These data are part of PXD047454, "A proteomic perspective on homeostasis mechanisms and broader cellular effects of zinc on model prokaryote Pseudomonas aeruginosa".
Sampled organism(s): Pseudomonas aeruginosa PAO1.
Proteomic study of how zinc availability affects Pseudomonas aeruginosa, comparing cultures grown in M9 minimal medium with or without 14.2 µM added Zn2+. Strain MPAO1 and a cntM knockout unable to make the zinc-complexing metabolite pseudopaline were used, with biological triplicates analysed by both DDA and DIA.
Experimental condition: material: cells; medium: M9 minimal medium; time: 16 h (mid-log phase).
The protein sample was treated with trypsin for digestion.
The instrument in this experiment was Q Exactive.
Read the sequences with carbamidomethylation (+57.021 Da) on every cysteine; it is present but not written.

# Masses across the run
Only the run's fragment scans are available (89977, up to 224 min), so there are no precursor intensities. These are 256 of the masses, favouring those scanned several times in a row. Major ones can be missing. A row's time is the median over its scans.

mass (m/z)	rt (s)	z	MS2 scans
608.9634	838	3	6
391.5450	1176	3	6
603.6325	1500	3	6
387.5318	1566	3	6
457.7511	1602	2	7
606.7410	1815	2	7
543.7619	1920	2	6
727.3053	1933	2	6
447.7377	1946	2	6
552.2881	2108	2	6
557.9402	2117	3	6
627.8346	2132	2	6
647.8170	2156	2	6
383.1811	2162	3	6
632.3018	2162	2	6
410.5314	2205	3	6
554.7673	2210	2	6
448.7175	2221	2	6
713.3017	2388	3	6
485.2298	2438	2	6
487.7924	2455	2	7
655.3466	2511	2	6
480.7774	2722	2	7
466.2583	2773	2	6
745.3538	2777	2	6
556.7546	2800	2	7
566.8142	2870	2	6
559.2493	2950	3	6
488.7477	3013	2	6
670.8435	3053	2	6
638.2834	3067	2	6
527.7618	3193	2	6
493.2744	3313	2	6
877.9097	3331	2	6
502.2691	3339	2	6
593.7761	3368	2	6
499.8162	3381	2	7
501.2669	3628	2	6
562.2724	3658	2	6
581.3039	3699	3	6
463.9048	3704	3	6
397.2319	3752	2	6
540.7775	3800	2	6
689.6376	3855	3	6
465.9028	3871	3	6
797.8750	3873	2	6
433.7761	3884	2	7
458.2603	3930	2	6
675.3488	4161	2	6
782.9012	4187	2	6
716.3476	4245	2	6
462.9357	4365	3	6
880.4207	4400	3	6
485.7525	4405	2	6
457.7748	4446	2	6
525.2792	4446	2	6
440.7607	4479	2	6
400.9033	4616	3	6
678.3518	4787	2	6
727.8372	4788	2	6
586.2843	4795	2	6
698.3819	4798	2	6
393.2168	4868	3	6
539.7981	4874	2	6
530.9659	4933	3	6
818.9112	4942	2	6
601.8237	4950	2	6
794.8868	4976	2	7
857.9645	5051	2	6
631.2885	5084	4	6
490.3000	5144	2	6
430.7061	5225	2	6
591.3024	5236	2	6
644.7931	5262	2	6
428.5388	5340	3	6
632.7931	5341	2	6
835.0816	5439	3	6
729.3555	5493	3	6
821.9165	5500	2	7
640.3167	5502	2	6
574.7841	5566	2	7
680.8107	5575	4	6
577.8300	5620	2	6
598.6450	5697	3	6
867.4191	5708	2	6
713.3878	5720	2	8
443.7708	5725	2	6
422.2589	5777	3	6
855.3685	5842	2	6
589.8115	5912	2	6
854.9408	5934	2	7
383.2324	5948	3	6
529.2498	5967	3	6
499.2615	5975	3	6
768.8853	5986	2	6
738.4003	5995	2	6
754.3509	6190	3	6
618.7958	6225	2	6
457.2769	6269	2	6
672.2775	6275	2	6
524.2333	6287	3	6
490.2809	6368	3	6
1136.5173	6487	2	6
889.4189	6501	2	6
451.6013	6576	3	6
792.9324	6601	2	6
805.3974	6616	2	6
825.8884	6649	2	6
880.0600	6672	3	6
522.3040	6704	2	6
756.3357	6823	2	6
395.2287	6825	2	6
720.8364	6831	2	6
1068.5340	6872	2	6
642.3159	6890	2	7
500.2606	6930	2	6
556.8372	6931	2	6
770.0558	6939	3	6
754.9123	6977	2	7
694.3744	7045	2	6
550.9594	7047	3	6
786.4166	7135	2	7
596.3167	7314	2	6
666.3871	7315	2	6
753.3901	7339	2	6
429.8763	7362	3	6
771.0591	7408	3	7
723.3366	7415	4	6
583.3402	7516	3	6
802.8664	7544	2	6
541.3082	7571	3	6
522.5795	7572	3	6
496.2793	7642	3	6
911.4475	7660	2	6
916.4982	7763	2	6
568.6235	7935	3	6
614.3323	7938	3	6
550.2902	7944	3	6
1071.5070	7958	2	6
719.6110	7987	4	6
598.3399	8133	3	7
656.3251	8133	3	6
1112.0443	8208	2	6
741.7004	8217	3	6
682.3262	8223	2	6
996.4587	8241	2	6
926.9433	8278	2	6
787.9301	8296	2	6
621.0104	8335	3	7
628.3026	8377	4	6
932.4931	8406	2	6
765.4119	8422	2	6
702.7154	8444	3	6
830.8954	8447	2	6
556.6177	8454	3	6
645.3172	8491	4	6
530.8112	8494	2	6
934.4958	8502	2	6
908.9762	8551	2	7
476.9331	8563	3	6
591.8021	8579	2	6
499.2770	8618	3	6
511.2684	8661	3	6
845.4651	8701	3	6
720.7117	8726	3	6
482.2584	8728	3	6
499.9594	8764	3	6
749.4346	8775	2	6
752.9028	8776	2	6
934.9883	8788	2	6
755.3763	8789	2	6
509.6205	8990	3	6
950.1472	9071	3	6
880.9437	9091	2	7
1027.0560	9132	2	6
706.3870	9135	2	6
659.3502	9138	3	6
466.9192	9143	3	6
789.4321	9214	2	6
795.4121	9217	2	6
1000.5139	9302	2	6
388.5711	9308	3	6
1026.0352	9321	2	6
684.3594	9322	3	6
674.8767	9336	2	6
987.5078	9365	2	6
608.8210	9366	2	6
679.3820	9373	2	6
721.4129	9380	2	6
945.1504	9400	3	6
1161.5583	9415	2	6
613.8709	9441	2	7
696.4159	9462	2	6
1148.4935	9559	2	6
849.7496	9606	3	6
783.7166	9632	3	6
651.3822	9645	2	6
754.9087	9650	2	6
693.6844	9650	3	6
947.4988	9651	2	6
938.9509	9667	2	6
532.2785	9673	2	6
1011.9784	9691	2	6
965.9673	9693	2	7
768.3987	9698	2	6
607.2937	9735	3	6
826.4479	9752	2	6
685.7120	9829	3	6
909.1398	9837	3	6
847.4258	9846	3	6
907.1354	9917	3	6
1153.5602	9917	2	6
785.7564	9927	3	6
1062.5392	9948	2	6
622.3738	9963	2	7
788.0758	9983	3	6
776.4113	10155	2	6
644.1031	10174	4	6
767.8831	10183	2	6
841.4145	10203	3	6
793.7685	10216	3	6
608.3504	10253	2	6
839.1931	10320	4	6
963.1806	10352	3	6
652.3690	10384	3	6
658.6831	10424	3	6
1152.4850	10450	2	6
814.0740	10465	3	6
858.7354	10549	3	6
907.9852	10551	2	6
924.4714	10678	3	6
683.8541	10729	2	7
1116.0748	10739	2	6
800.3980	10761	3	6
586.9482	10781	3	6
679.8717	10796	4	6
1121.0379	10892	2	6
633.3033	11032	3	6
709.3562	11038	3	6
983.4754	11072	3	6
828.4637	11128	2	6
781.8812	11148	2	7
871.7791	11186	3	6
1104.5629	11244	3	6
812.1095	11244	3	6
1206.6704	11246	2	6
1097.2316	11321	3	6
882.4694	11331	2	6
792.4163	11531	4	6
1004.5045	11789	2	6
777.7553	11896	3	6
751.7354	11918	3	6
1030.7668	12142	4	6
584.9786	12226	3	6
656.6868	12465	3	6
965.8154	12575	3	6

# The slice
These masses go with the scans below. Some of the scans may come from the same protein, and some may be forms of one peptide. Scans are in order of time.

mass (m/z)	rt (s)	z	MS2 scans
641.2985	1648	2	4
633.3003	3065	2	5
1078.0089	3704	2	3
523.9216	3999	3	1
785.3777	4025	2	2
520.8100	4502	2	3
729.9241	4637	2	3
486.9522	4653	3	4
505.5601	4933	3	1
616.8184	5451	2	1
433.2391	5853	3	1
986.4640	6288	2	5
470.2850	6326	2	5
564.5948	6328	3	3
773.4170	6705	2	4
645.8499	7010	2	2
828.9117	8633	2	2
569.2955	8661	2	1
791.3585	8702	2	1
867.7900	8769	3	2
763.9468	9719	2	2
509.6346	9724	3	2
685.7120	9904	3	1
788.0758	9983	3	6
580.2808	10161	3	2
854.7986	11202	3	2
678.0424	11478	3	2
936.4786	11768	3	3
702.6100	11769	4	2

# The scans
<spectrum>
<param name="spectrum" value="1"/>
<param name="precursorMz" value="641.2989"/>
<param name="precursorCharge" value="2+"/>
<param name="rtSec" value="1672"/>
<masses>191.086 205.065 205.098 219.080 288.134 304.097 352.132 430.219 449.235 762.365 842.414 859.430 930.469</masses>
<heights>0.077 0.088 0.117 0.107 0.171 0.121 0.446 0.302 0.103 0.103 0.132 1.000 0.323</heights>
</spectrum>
Match: FGM(+15.99)APNQATNSK - highly likely, 90%
Source protein: Lipoprotein (PA4639, Q9HVF2)
Peak assignments:
mz,ion
191.086,int M(+15.99)A-CO
205.065,int GM(+15.99)
205.098,b(2)
219.080,int M(+15.99)A
288.134,b(3)-CH4SO
352.132,b(3)
430.219,y(8)(2+)
449.235,y(4)
762.365,y(7)
842.414,y(8)-NH3
859.430,y(8)
930.469,y(9)

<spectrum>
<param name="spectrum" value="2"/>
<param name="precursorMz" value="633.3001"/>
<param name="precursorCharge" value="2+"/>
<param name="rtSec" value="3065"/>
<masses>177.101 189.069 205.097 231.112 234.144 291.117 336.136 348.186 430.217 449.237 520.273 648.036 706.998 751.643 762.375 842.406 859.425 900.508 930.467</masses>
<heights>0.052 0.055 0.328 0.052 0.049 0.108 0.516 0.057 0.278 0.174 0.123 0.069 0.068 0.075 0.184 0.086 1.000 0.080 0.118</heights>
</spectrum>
Against scan 1, this peptide measures about 16.00 Da lighter. Shared peaks include scan 1's b(2), y(4), y(7), y(8), y(8)(2+) and y(9). Shifted by that mass: that scan's b(3) to 336.136.
Match: FGMAPNQATNSK - almost certain, 99%
Source protein: Lipoprotein (PA4639, Q9HVF2)
Peak assignments:
mz,ion
177.101,a(2)
189.069,int GM
205.097,b(2)
234.144,y(2)
336.136,b(3)
348.186,y(3)
430.217,y(8)(2+)
449.237,y(4)
520.273,y(5)
762.375,y(7)
842.406,y(8)-NH3
859.425,y(8)
930.467,y(9)

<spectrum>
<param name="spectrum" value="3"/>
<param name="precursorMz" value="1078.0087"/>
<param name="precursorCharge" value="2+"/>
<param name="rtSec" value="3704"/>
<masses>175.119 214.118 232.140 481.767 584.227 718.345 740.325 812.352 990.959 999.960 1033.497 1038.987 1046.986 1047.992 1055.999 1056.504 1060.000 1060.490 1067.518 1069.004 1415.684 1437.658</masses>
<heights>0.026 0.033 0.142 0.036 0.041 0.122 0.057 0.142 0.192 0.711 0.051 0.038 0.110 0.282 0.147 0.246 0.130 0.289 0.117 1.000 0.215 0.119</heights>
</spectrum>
Match: unknown

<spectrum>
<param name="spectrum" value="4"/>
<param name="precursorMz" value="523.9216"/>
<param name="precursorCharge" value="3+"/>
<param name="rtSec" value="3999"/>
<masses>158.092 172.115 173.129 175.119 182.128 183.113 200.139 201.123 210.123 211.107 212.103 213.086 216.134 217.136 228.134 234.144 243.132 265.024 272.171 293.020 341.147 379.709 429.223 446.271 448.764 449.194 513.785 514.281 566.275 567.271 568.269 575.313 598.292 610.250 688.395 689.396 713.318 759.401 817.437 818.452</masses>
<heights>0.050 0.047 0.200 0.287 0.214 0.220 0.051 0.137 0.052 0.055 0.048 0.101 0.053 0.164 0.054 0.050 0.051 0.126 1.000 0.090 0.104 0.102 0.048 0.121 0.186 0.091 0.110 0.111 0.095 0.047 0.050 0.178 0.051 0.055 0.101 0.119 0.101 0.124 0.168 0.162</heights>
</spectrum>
Match: ANQTETVLDNPDPR - highly likely, 90%
Source protein: N5-carboxyaminoimidazole ribonucleotide mutase (purE, P72157)
Peak assignments:
mz,ion
158.092,a(2)
175.119,y(1)
272.171,y(2)
598.292,y(5)
713.318,y(6)
Apparently also in the isolation window: QVELEATVR (2+, m/z 522.79): b(2) 228.134, y(4) 446.271, y(5) 575.313, y(6) 688.395, y(7) 817.437

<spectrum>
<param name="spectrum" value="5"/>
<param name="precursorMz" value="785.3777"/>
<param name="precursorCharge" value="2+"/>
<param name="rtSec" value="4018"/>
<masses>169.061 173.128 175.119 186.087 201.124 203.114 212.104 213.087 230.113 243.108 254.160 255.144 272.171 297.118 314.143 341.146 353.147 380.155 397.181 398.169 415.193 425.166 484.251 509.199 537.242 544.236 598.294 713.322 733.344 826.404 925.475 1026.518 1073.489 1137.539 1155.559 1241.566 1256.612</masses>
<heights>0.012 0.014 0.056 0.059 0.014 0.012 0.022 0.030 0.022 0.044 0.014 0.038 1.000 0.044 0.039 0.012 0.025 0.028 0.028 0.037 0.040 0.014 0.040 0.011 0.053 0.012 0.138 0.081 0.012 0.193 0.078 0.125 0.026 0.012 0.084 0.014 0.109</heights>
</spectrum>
The same neutral mass as scan 4, at another charge and at about the same time. Shared peaks include that scan's y(1), y(2), y(5) and y(6).
Match: ANQTETVLDNPDPR - almost certain, 99%
Source protein: N5-carboxyaminoimidazole ribonucleotide mutase (purE, P72157)
Peak assignments:
mz,ion
169.061,b(2)-NH3
173.128,int TV-CO
175.119,y(1)
186.087,b(2)
201.124,int TV
212.104,int NP
213.087,int PD
230.113,int QT
243.108,int NQ
254.160,y(2)-H2O
255.144,y(2)-NH3
272.171,y(2)
297.118,b(3)-NH3
314.143,b(3)
397.181,b(4)-H2O
398.169,b(4)-NH3
415.193,b(4)
484.251,y(4)
544.236,b(5)
598.294,y(5)
713.322,y(6)
826.404,y(7)
925.475,y(8)
1026.518,y(9)
1137.539,y(10)-H2O
1155.559,y(10)
1256.612,y(11)

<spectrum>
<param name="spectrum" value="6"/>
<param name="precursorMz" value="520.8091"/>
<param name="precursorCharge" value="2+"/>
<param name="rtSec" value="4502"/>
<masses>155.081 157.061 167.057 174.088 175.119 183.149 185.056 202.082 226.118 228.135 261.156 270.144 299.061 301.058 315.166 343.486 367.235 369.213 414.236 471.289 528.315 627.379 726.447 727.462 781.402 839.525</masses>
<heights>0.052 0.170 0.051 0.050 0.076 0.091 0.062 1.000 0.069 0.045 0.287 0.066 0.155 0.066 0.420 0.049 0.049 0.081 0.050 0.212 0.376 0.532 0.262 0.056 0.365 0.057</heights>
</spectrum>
Match: SNLVVGPINK - almost certain, 99%
Source protein: Bifunctional polymyxin resistance protein ArnA (arnA, Q9HY63)
Peak assignments:
mz,ion
155.081,int GP
174.088,a(2)
185.056,b(2)-NH3
202.082,b(2)
228.135,int NL
261.156,y(2)
315.166,b(3)
367.235,int VGPI
414.236,b(4)
471.289,y(4)
528.315,y(5)
627.379,y(6)
726.447,y(7)
839.525,y(8)

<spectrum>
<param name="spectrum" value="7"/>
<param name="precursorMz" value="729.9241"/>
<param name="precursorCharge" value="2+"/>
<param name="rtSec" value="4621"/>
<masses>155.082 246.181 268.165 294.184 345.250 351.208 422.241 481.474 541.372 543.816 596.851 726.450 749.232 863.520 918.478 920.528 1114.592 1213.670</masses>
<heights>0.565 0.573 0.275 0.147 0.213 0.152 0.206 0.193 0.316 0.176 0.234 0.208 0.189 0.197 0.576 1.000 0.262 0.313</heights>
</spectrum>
Match: GPLTAVGHGQPVVVK - almost certain, 99%
Source protein: Lipoprotein (PA4639, Q9HVF2)
Peak assignments:
mz,ion
155.082,b(2)
246.181,y(2)
268.165,b(3)
345.250,y(3)
422.241,b(5)-H2O
541.372,y(5)
726.450,y(7)
918.478,b(10)
920.528,y(9)
1114.592,b(12)
1213.670,b(13)

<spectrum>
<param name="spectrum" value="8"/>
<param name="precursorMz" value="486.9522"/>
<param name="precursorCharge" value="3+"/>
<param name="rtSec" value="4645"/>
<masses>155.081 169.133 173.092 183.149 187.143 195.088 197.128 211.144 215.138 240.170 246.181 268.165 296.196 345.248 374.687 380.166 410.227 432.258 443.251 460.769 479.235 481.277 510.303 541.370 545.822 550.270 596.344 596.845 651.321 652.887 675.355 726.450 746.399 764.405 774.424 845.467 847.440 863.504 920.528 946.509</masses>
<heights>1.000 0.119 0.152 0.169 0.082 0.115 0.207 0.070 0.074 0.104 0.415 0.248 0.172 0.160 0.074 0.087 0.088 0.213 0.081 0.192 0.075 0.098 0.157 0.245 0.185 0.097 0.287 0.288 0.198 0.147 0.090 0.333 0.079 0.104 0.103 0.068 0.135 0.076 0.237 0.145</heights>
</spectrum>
Same neutral mass as scan 7, in a different charge state and at about the same time. The peaks in common include that scan's b(2), b(3), y(2), y(3), y(5), y(7) and y(9).
Match: GPLTAVGHGQPVVVK - almost certain, 99%
Source protein: Lipoprotein (PA4639, Q9HVF2)
Peak assignments:
mz,ion
155.081,b(2)
169.133,int PV-CO
173.092,int TA
183.149,int PL-CO
187.143,int LT-CO
195.088,int GH
197.128,int PV
211.144,int PL
215.138,int LT
240.170,a(3)
246.181,y(2)
268.165,b(3)
296.196,int PVV
345.248,y(3)
380.166,int GHGQ
432.258,y(8)(2+)
460.769,y(9)(2+)
481.277,precursor-NH3(3+)
510.303,y(10)(2+)
541.370,y(5)
545.822,y(11)(2+)
596.344,b(7)
652.887,y(13)(2+)
726.450,y(7)
863.504,y(8)
920.528,y(9)

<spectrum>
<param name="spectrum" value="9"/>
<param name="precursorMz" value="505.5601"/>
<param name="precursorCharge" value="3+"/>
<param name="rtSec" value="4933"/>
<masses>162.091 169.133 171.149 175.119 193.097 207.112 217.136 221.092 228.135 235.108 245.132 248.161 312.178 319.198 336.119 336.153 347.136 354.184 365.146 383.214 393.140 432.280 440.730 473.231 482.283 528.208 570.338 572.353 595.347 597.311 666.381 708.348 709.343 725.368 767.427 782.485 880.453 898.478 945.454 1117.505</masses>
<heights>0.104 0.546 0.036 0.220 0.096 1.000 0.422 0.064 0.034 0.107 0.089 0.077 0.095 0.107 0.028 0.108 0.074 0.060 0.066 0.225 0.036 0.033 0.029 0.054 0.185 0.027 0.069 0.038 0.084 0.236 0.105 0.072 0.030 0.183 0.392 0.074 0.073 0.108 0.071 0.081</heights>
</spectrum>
Match: SFYGDGYQDVAHR - almost certain, 99%
Source protein: Bifunctional polymyxin resistance protein ArnA (arnA, Q9HY63)
Peak assignments:
mz,ion
175.119,y(1)
193.097,int YG-CO
207.112,a(2)
221.092,int YG
235.108,b(2)
312.178,y(2)
336.119,int YGD
354.184,y(6)-H2O(2+)
383.214,y(3)
393.140,int YGDG
473.231,y(8)(2+)
482.283,y(4)
597.311,y(5)
708.348,y(6)-NH3
725.368,y(6)
945.454,y(8)
1117.505,y(10)
Apparently also in the isolation window: LMTAYIATK (2+, m/z 506.28): b(2) 245.132, y(2) 248.161, y(3) 319.198, y(4) 432.280, y(5) 595.347, y(6) 666.381, y(7) 767.427

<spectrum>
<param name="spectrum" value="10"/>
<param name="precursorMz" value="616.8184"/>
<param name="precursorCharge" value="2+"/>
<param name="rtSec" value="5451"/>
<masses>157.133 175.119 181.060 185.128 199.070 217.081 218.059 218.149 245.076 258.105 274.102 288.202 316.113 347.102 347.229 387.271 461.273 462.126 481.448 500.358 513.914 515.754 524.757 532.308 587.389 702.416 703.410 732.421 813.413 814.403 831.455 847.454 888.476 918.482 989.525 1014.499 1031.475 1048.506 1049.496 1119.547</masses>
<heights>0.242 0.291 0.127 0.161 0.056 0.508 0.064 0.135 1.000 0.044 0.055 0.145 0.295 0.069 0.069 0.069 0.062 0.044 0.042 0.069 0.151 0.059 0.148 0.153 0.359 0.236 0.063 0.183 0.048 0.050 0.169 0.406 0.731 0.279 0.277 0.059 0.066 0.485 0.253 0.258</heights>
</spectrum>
Match: IACGEDSLVLR - almost certain, 99%
Source protein: Bifunctional polymyxin resistance protein ArnA (arnA, Q9HY63)
Peak assignments:
mz,ion
157.133,a(2)
175.119,y(1)
185.128,b(2)
218.059,int CG
288.202,y(2)
347.102,int CGE
387.271,y(3)
462.126,int CGED
500.358,y(4)
515.754,y(9)-H2O(2+)
524.757,y(9)(2+)
587.389,y(5)
702.416,y(6)
831.455,y(7)
888.476,y(8)
1031.475,y(9)-NH3
1048.506,y(9)
1119.547,y(10)
Apparently also in the isolation window: DEAADSLANSLK (2+, m/z 617.30): b(2) 245.076, b(3) 316.113, y(3) 347.229, y(4) 461.273, y(5) 532.308, y(7) 732.421, y(8) 847.454, y(9) 918.482, y(10) 989.525

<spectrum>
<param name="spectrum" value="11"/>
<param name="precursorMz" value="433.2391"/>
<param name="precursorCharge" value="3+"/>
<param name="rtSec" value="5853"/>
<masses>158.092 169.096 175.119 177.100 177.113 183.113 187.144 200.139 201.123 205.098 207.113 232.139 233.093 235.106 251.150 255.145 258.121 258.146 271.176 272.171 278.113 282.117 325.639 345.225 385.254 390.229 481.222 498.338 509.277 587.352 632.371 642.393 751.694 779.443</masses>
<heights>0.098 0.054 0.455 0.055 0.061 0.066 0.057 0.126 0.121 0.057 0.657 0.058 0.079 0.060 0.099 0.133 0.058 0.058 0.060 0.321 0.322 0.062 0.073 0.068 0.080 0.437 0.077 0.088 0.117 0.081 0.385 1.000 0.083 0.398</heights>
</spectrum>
Match: GAYNLHGSLLPR - almost certain, 99%
Source protein: Bifunctional polymyxin resistance protein ArnA (arnA, Q9HY63)
Peak assignments:
mz,ion
158.092,y(1)-NH3
175.119,y(1)
183.113,int SL-H2O
201.123,int SL
207.113,int AY-CO
235.106,int AY
251.150,int LH
255.145,y(2)-NH3
258.146,int GSL
272.171,y(2)
278.113,int YN
282.117,int HGS
385.254,y(3)
390.229,y(7)(2+)
498.338,y(4)
642.393,y(6)
779.443,y(7)

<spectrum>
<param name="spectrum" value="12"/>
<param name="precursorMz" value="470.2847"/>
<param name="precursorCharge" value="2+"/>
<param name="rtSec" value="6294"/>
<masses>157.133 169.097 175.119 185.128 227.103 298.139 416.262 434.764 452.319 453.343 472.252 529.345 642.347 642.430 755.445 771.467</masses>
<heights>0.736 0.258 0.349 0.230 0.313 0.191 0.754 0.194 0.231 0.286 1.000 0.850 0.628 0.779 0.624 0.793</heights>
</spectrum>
Match: APELIALGR - almost certain, 99%
Source protein: PNPLA domain-containing protein (PA1640, Q9I385)
Peak assignments:
mz,ion
157.133,int IA-CO
169.097,b(2)
175.119,y(1)
185.128,int IA
227.103,int PE
298.139,b(3)
416.262,y(4)
434.764,y(8)(2+)
529.345,y(5)
642.430,y(6)
771.467,y(7)

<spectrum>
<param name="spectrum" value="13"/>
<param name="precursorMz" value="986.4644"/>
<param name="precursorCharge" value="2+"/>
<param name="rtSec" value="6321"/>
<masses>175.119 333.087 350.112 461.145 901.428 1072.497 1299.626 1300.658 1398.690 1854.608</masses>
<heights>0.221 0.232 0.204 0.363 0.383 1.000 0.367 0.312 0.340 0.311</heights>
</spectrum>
Match: CDGQIVNIGNPDNEASIR - highly likely, 90%
Source protein: Bifunctional polymyxin resistance protein ArnA (arnA, Q9HY63)
Peak assignments:
mz,ion
175.119,y(1)
333.087,b(3)
461.145,b(4)
901.428,y(8)
1072.497,y(10)
1299.626,y(12)
1398.690,y(13)

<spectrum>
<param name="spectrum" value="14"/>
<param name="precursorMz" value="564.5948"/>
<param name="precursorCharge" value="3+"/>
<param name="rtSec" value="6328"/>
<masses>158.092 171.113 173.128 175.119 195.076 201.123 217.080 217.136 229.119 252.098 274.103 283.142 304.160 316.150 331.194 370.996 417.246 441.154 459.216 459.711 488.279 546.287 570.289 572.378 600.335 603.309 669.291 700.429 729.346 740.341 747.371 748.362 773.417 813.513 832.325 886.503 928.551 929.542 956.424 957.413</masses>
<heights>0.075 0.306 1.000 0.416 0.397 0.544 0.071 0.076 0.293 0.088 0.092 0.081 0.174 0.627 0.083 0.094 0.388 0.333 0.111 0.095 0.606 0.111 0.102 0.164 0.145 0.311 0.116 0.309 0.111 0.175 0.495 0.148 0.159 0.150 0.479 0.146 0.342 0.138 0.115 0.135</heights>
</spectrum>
Match: YEVHGMDIGSDAIER - almost certain, 99%
Source protein: Bifunctional polymyxin resistance protein ArnA (arnA, Q9HY63)
Peak assignments:
mz,ion
158.092,y(1)-NH3
175.119,y(1)
274.103,int SDA
304.160,y(2)
417.246,y(3)
441.154,int HGMD
488.279,y(4)
603.309,y(5)
729.346,y(7)-H2O
747.371,y(7)
832.325,b(7)

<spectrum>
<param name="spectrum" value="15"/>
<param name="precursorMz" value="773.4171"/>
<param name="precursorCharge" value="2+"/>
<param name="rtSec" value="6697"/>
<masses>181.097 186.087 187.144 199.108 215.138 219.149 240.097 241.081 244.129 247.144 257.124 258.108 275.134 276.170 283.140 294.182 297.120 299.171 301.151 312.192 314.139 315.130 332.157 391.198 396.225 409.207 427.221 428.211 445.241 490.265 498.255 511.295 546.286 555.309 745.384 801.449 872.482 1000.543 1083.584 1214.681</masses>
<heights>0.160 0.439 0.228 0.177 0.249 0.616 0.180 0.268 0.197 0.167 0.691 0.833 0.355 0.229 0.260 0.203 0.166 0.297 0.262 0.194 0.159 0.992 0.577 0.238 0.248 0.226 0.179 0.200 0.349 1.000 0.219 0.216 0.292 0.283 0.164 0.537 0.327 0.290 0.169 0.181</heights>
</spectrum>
Match: VFKDPTIAQTLGQQ - almost certain, 99%
Source protein: Lipoprotein (PA4639, Q9HVF2)
Peak assignments:
mz,ion
181.097,int PT-H2O
186.087,int GQ
187.144,int TI-CO
199.108,int PT
215.138,int TI
219.149,a(2)
244.129,int KD
247.144,b(2)
257.124,y(2)-H2O
258.108,y(2)-NH3
275.134,y(2)
276.170,int FK
283.140,int AQT-H2O
294.182,int PTI-H2O
299.171,int LGQ
301.151,int AQT
312.192,int PTI
315.130,y(3)-NH3
332.157,y(3)
391.198,int FKD
427.221,int DPTI
428.211,y(4)-NH3
445.241,y(4)
490.265,b(4)
546.286,y(5)
745.384,y(7)
801.449,b(7)
872.482,b(8)
1000.543,b(9)
1083.584,b(10)-H2O
1214.681,b(11)

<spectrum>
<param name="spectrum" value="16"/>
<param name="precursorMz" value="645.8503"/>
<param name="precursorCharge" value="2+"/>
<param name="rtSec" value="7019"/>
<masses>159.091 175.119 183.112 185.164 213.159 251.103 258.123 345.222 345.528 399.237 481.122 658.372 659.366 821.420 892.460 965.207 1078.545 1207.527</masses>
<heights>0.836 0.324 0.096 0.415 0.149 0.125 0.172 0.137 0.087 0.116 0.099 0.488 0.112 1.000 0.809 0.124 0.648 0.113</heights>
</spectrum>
Match: VIWAYGQQGLR - almost certain, 99%
Source protein: Bifunctional polymyxin resistance protein ArnA (arnA, Q9HY63)
Peak assignments:
mz,ion
159.091,W immonium
175.119,y(1)
185.164,a(2)
213.159,b(2)
258.123,int WA
345.222,y(3)
399.237,b(3)
821.420,y(7)
892.460,y(8)
1078.545,y(9)

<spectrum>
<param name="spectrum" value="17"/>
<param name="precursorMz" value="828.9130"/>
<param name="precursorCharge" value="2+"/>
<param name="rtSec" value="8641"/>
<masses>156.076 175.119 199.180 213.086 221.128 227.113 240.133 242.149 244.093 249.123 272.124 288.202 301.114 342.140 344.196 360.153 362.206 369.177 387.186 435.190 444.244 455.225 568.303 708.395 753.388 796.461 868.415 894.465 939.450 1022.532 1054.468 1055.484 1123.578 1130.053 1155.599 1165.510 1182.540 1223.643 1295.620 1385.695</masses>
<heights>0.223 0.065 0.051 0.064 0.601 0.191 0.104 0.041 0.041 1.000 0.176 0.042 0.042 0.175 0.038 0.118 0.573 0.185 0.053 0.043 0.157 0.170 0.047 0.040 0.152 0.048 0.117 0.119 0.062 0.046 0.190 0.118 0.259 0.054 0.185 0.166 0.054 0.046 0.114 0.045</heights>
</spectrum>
Match: DGVYVTQADITATFR - highly likely, 90%
Source protein: Lipoprotein (PA4639, Q9HVF2)
Peak assignments:
mz,ion
175.119,y(1)
272.124,b(3)
435.190,b(4)
708.395,y(6)
894.465,y(8)
1022.532,y(9)
1123.578,y(10)
1385.695,y(12)

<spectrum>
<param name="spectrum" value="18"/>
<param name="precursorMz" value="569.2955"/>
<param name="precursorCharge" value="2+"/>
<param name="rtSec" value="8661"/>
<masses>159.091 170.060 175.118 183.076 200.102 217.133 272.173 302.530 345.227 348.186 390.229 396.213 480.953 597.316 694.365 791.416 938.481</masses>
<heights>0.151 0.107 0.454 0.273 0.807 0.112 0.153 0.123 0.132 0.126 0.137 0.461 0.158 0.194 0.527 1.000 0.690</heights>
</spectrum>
Match: AQFPPFAGFR - almost certain, 99%
Source protein: Bifunctional polymyxin resistance protein ArnA (arnA, Q9HY63)
Peak assignments:
mz,ion
175.118,y(1)
183.076,b(2)-NH3
200.102,b(2)
396.213,y(7)(2+)
597.316,y(5)
694.365,y(6)
791.416,y(7)
938.481,y(8)

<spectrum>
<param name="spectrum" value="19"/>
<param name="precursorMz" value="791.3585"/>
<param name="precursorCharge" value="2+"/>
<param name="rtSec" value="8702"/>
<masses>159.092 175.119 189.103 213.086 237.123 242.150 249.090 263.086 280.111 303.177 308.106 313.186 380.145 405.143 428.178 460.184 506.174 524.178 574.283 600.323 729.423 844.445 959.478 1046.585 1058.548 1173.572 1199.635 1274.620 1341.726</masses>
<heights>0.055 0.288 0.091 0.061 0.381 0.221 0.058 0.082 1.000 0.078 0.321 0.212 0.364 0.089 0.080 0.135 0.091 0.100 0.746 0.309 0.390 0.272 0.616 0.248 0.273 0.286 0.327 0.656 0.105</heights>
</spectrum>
Match: CFTDVDDGIEALAR - highly likely, 90%
Source protein: Bifunctional polymyxin resistance protein ArnA (arnA, Q9HY63)
Peak assignments:
mz,ion
175.119,y(1)
280.111,a(2)
308.106,b(2)
506.174,b(4)-H2O
524.178,b(4)
729.423,y(7)
844.445,y(8)
959.478,y(9)
1058.548,y(10)
1173.572,y(11)
1274.620,y(12)

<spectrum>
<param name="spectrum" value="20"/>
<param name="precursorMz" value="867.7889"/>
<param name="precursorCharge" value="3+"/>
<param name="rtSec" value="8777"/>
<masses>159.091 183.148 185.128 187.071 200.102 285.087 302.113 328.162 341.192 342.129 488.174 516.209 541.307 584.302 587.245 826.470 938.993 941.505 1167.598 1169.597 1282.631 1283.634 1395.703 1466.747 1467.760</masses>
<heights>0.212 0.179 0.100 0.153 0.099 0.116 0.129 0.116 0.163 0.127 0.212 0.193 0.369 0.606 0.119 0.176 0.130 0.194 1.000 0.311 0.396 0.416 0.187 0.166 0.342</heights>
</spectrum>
Match: ADAGPILAQQAVAIDPEDTALSLHGK - highly likely, 90%
Source protein: Bifunctional polymyxin resistance protein ArnA (arnA, Q9HY63)
Peak assignments:
mz,ion
185.128,int LA
187.071,b(2)
200.102,int AQ
328.162,int AQQ
341.192,y(3)
342.129,int DPE
541.307,y(5)
584.302,y(11)(2+)
826.470,y(8)
941.505,y(9)
1167.598,y(11)
1282.631,y(12)
1283.634,y(12) 13C
1395.703,y(13)
1466.747,y(14)

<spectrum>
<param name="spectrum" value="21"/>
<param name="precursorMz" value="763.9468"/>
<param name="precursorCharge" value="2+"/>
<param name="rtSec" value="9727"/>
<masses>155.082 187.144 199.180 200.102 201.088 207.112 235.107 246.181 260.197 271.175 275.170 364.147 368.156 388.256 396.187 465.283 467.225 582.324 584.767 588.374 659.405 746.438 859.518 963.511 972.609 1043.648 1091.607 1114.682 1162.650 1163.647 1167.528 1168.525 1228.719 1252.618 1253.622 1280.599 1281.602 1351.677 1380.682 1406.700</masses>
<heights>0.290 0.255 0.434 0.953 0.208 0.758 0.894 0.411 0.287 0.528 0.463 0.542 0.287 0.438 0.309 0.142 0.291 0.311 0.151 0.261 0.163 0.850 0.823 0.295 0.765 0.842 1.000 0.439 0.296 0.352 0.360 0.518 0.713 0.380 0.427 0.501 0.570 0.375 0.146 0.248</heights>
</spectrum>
Match: AGAVNAALLSASILGAK - almost certain, 99%
Source protein: N5-carboxyaminoimidazole ribonucleotide mutase (purE, P72157)
Peak assignments:
mz,ion
200.102,b(3)
275.170,y(3)
388.256,y(4)
396.187,b(5)-NH3
467.225,b(6)-NH3
588.374,y(6)
659.405,y(7)
746.438,y(8)
859.518,y(9)
972.609,y(10)
1043.648,y(11)
1114.682,y(12)
1228.719,y(13)

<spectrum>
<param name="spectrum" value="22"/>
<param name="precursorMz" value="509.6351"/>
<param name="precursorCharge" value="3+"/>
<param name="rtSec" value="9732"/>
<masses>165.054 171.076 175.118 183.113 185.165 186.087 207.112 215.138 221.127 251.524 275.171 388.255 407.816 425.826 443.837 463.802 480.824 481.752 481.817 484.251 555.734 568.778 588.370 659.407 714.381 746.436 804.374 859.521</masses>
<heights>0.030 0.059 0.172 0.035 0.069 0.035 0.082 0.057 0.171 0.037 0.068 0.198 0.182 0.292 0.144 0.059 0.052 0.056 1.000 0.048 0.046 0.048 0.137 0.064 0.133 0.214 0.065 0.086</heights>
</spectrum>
Same neutral mass as scan 21, at another charge and at about the same time. Recurring here: that scan's y(3), y(4), y(6), y(7), y(8) and y(9).
Match: AGAVNAALLSASILGAK - highly likely, 90%
Source protein: N5-carboxyaminoimidazole ribonucleotide mutase (purE, P72157)
Peak assignments:
mz,ion
275.171,y(3)
388.255,y(4)
484.251,b(6)
588.370,y(6)
659.407,y(7)
746.436,y(8)
859.521,y(9)

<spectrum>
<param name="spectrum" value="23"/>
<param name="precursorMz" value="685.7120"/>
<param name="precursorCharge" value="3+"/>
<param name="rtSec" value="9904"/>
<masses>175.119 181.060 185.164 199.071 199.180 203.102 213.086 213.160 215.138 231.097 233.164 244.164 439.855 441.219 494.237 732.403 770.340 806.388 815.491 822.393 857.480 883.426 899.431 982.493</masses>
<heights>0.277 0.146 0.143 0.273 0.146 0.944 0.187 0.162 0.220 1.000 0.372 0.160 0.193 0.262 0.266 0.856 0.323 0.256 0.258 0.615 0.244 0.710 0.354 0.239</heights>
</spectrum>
Match: no reliable match

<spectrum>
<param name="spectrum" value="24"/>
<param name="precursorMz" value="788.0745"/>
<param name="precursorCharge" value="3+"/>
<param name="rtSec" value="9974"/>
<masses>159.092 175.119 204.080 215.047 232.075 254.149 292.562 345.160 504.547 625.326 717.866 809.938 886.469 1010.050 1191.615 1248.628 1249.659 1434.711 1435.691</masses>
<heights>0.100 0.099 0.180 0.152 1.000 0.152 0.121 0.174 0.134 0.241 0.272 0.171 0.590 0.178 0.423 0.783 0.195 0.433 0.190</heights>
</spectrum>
Match: unidentified

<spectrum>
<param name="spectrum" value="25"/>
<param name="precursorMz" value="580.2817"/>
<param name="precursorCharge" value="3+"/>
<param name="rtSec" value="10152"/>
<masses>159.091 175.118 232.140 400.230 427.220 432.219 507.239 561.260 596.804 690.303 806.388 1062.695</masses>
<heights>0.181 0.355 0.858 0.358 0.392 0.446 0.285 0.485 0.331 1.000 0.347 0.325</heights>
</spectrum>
Match: TPDLLFQYAEEAEGR - highly likely, 90%
Source protein: N5-carboxyaminoimidazole ribonucleotide mutase (purE, P72157)
Peak assignments:
mz,ion
175.118,y(1)
232.140,y(2)
427.220,b(4)
432.219,y(4)
561.260,y(5)
690.303,y(6)

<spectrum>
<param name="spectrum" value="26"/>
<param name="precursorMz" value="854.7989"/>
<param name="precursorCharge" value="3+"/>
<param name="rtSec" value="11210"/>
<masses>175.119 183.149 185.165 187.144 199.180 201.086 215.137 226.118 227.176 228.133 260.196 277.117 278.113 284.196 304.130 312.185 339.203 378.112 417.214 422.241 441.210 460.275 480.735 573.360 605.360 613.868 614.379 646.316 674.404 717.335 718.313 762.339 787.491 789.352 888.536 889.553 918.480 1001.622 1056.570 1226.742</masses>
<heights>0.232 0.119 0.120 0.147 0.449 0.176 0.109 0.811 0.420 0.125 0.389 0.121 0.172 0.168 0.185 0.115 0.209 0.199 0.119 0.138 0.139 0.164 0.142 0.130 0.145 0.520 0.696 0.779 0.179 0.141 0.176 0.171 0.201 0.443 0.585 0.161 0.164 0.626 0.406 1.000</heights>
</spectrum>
Match: LLGYTPSANAYNAPQLTLTLAELK - highly likely, 90%
Source protein: Lipoprotein (PA4639, Q9HVF2)
Peak assignments:
mz,ion
187.144,int LT-CO
199.180,a(2)
201.086,int AE
215.137,int LT
226.118,int PQ
227.176,b(2)
260.196,y(2)
278.113,int YN
284.196,b(3)
339.203,int PQL
441.210,int PSANA
460.275,y(4)
573.360,y(5)
605.360,y(11)-NH3(2+)
613.868,y(11)(2+)
674.404,y(6)
787.491,y(7)
888.536,y(8)
1001.622,y(9)
1226.742,y(11)

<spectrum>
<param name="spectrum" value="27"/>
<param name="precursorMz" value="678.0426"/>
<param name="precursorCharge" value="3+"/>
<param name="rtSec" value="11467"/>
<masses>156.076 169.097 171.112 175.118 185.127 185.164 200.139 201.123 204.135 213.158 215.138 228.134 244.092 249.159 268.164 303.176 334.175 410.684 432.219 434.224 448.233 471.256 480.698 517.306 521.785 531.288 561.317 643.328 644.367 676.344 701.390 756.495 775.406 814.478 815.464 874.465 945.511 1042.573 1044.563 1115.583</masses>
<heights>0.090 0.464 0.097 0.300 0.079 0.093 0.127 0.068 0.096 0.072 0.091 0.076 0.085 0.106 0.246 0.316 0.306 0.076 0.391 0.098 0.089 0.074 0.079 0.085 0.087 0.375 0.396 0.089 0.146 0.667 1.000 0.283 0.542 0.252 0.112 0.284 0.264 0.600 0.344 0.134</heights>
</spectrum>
Match: GLYLAGTQLATELGLVEGAR - almost certain, 99%
Source protein: Bifunctional polymyxin resistance protein ArnA (arnA, Q9HY63)
Peak assignments:
mz,ion
171.112,b(2)
175.118,y(1)
303.176,y(3)
334.175,b(3)
432.219,y(4)
531.288,y(5)
644.367,y(6)
701.390,y(7)
814.478,y(8)
1044.563,y(10)

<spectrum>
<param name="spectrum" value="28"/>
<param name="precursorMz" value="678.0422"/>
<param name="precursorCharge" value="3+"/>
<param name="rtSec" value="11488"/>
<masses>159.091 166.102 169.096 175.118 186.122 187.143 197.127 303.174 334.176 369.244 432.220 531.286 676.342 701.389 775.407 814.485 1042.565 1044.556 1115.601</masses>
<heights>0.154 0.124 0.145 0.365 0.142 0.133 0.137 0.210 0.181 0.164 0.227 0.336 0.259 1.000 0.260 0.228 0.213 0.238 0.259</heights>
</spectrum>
Same precursor as scan 27 and at about the same time. Shared peaks include that scan's b(3), y(1), y(3), y(4), y(5), y(7), y(8) and y(10).
Match: GLYLAGTQLATELGLVEGAR - highly likely, 90%
Source protein: Bifunctional polymyxin resistance protein ArnA (arnA, Q9HY63)
Peak assignments:
mz,ion
175.118,y(1)
303.174,y(3)
334.176,b(3)
432.220,y(4)
531.286,y(5)
701.389,y(7)
814.485,y(8)
1044.556,y(10)
1115.601,y(11)

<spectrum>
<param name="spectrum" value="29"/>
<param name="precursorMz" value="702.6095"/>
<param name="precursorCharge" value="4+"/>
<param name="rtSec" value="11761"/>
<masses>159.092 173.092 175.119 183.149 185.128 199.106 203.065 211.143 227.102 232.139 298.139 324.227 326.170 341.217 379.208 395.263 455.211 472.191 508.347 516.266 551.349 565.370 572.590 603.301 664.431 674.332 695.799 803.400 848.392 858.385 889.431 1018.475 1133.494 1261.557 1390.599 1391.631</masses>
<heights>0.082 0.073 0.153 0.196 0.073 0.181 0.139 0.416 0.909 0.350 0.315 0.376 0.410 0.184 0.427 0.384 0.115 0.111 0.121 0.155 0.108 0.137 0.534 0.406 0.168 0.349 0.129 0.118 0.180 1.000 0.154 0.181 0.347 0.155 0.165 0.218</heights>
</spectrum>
Match: DSLPLLALGVLPEVEQDESQASHFGR - almost certain, 99%
Source protein: Bifunctional polymyxin resistance protein ArnA (arnA, Q9HY63)
Peak assignments:
mz,ion
175.119,y(1)
183.149,int LP-CO
185.128,int LA
199.106,int PE-CO
203.065,b(2)
211.143,int LP
227.102,int PE
232.139,y(2)
298.139,b(3)-H2O
324.227,int LPL
326.170,int PEV
341.217,int ALGV
379.208,y(3)
395.263,int PLLA
455.211,int PEVE
508.347,int PLLAL
516.266,y(4)
565.370,int PLLALG
572.590,y(15)(3+)
603.301,y(5)
674.332,y(6)
695.799,y(12)(2+)
858.385,y(15)(2+)
889.431,y(8)
1018.475,y(9)
1133.494,y(10)
1261.557,y(11)
1390.599,y(12)

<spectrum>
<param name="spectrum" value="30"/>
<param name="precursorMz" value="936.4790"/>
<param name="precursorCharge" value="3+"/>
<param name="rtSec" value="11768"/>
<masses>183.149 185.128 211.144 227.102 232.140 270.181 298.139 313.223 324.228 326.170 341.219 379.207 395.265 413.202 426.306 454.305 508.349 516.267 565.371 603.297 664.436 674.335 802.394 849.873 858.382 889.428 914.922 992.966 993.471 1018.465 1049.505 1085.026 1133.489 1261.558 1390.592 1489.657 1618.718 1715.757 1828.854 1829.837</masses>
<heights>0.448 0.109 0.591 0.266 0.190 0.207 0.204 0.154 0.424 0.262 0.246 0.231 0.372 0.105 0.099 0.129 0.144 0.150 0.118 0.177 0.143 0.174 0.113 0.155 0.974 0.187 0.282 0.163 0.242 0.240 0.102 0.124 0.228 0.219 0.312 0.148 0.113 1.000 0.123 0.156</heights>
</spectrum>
The same neutral mass as scan 29, at another charge and at about the same time. Recurring here: that scan's y(5), y(6), y(8), y(9), y(10), y(11), y(12) and y(15)(2+).
Match: DSLPLLALGVLPEVEQDESQASHFGR - almost certain, 99%
Source protein: Bifunctional polymyxin resistance protein ArnA (arnA, Q9HY63)
Peak assignments:
mz,ion
183.149,int LP-CO
185.128,int LA
211.144,int LP
227.102,int PE
232.140,y(2)
270.181,int LGV
298.139,b(3)-H2O
324.228,int LPL
326.170,int PEV
341.219,int ALGV
379.207,y(3)
395.265,int PLLA
413.202,b(4)
508.349,int PLLAL
516.267,y(4)
565.371,int PLLALG
603.297,y(5)
674.335,y(6)
802.394,y(7)
849.873,y(15)-NH3(2+)
858.382,y(15)(2+)
889.428,y(8)
914.922,y(16)(2+)
992.966,y(18)(2+)
993.471,y(18)(2+) 13C
1018.465,y(9)
1049.505,y(19)(2+)
1085.026,y(20)(2+)
1133.489,y(10)
1261.558,y(11)
1390.592,y(12)
1489.657,y(13)
1618.718,y(14)
1715.757,y(15)
1828.854,y(16)

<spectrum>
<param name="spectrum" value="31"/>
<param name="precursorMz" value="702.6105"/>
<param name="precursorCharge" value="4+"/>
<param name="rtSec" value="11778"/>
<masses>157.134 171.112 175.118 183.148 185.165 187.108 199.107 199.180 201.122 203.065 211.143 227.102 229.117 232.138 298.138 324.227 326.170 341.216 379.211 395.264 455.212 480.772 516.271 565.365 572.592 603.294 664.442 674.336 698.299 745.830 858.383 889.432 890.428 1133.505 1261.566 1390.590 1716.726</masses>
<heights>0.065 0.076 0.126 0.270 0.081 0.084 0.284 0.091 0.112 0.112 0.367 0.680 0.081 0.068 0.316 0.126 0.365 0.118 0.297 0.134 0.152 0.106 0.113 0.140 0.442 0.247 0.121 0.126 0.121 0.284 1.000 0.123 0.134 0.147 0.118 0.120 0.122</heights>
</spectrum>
Same neutral mass as scan 30, in a different charge state and at about the same time. The peaks in common include that scan's y(4), y(5), y(6), y(8), y(10), y(11), y(12) and y(15)(2+).
Match: DSLPLLALGVLPEVEQDESQASHFGR - highly likely, 90%
Source protein: Bifunctional polymyxin resistance protein ArnA (arnA, Q9HY63)
Peak assignments:
mz,ion
171.112,int LG
175.118,y(1)
183.148,int LP-CO
199.107,int PE-CO
201.122,int SL
203.065,b(2)
211.143,int LP
227.102,int PE
229.117,int EV
232.138,y(2)
298.138,b(3)-H2O
324.227,int LPL
326.170,int PEV
341.216,int ALGV
379.211,y(3)
395.264,int PLLA
455.212,int PEVE
516.271,y(4)
572.592,y(15)(3+)
603.294,y(5)
674.336,y(6)
698.299,int PEVEQD
858.383,y(15)(2+)
889.432,y(8)
890.428,y(8) 13C
1133.505,y(10)
1261.566,y(11)
1390.590,y(12)

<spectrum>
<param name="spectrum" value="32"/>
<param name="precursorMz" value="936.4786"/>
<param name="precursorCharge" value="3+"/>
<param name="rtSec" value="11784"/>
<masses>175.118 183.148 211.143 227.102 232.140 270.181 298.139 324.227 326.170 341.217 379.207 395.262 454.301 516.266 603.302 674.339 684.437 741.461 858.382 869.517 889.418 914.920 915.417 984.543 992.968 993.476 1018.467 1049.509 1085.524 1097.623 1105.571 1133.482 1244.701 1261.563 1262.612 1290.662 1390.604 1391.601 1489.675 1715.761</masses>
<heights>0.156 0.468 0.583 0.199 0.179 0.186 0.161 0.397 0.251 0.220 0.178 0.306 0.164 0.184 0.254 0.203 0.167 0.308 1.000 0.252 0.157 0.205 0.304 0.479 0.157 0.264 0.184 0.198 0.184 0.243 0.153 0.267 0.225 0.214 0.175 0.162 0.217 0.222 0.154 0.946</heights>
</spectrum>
The same neutral mass as scan 31, at another charge and at about the same time. Recurring here: scan 31's y(4), y(5), y(6), y(8), y(10), y(11), y(12) and y(15)(2+).
Match: DSLPLLALGVLPEVEQDESQASHFGR - almost certain, 99%
Source protein: Bifunctional polymyxin resistance protein ArnA (arnA, Q9HY63)
Peak assignments:
mz,ion
175.118,y(1)
183.148,int LP-CO
211.143,int LP
227.102,int PE
232.140,y(2)
270.181,int LGV
298.139,b(3)-H2O
324.227,int LPL
326.170,int PEV
341.217,int ALGV
379.207,y(3)
395.262,int PLLA
516.266,y(4)
603.302,y(5)
674.339,y(6)
858.382,y(15)(2+)
889.418,y(8)
914.920,y(16)(2+)
915.417,y(16)(2+) 13C
992.968,y(18)(2+)
993.476,y(18)(2+) 13C
1018.467,y(9)
1049.509,y(19)(2+)
1133.482,y(10)
1261.563,y(11)
1390.604,y(12)
1391.601,y(12) 13C
1489.675,y(13)
1715.761,y(15)

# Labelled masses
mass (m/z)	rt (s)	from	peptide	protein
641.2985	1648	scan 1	FGM(+15.99)APNQATNSK	Lipoprotein (Q9HVF2)
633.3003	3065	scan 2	FGMAPNQATNSK	Lipoprotein (Q9HVF2)
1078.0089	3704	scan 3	unassigned	-
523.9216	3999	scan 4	ANQTETVLDNPDPR	purE
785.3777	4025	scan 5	ANQTETVLDNPDPR	purE
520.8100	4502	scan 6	SNLVVGPINK	arnA
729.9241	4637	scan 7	GPLTAVGHGQPVVVK	Lipoprotein (Q9HVF2)
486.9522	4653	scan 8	GPLTAVGHGQPVVVK	Lipoprotein (Q9HVF2)
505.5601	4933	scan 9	SFYGDGYQDVAHR	arnA
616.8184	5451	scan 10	IACGEDSLVLR	arnA
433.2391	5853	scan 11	GAYNLHGSLLPR	arnA
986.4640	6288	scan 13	CDGQIVNIGNPDNEASIR	arnA
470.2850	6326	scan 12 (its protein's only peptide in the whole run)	APELIALGR	PNPLA domain-containing protein (Q9I385) (rests on one peptide)
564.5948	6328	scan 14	YEVHGMDIGSDAIER	arnA
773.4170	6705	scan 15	VFKDPTIAQTLGQQ	Lipoprotein (Q9HVF2)
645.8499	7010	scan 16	VIWAYGQQGLR	arnA
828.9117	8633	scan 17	DGVYVTQADITATFR	Lipoprotein (Q9HVF2)
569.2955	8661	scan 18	AQFPPFAGFR	arnA
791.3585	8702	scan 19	CFTDVDDGIEALAR	arnA
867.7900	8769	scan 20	ADAGPILAQQAVAIDPEDTALSLHGK	arnA
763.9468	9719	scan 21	AGAVNAALLSASILGAK	purE
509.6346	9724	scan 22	AGAVNAALLSASILGAK	purE
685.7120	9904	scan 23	unassigned	-
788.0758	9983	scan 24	unassigned	-
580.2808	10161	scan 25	TPDLLFQYAEEAEGR	purE
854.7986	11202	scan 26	LLGYTPSANAYNAPQLTLTLAELK	Lipoprotein (Q9HVF2)
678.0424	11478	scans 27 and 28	GLYLAGTQLATELGLVEGAR	arnA
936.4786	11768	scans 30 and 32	DSLPLLALGVLPEVEQDESQASHFGR	arnA
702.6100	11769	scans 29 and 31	DSLPLLALGVLPEVEQDESQASHFGR	arnA

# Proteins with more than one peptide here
- Scans 1, 2, 7, 8, 15, 17 and 26: 5 peptides of Lipoprotein (PA4639, Q9HVF2). These scans cover residues 35-49, 93-116, 122-136, 158-169 and 182-195 of its 195 residues.
- Scans 4, 5, 21, 22 and 25: 3 peptides of N5-carboxyaminoimidazole ribonucleotide mutase (purE, P72157). These scans cover residues 42-56, 119-135 and 148-161 of its 163 residues.
- Scans 6, 9, 10, 11, 13, 14, 16, 18, 19, 20, 27, 28, 29, 30, 31 and 32: 12 peptides of Bifunctional polymyxin resistance protein ArnA (arnA, Q9HY63). These scans cover residues 101-112, 141-166, 177-202, 269-279, 287-306, 343-357, 451-460, 475-485, 537-550, 559-576, 593-602 and 608-620 of its 662 residues.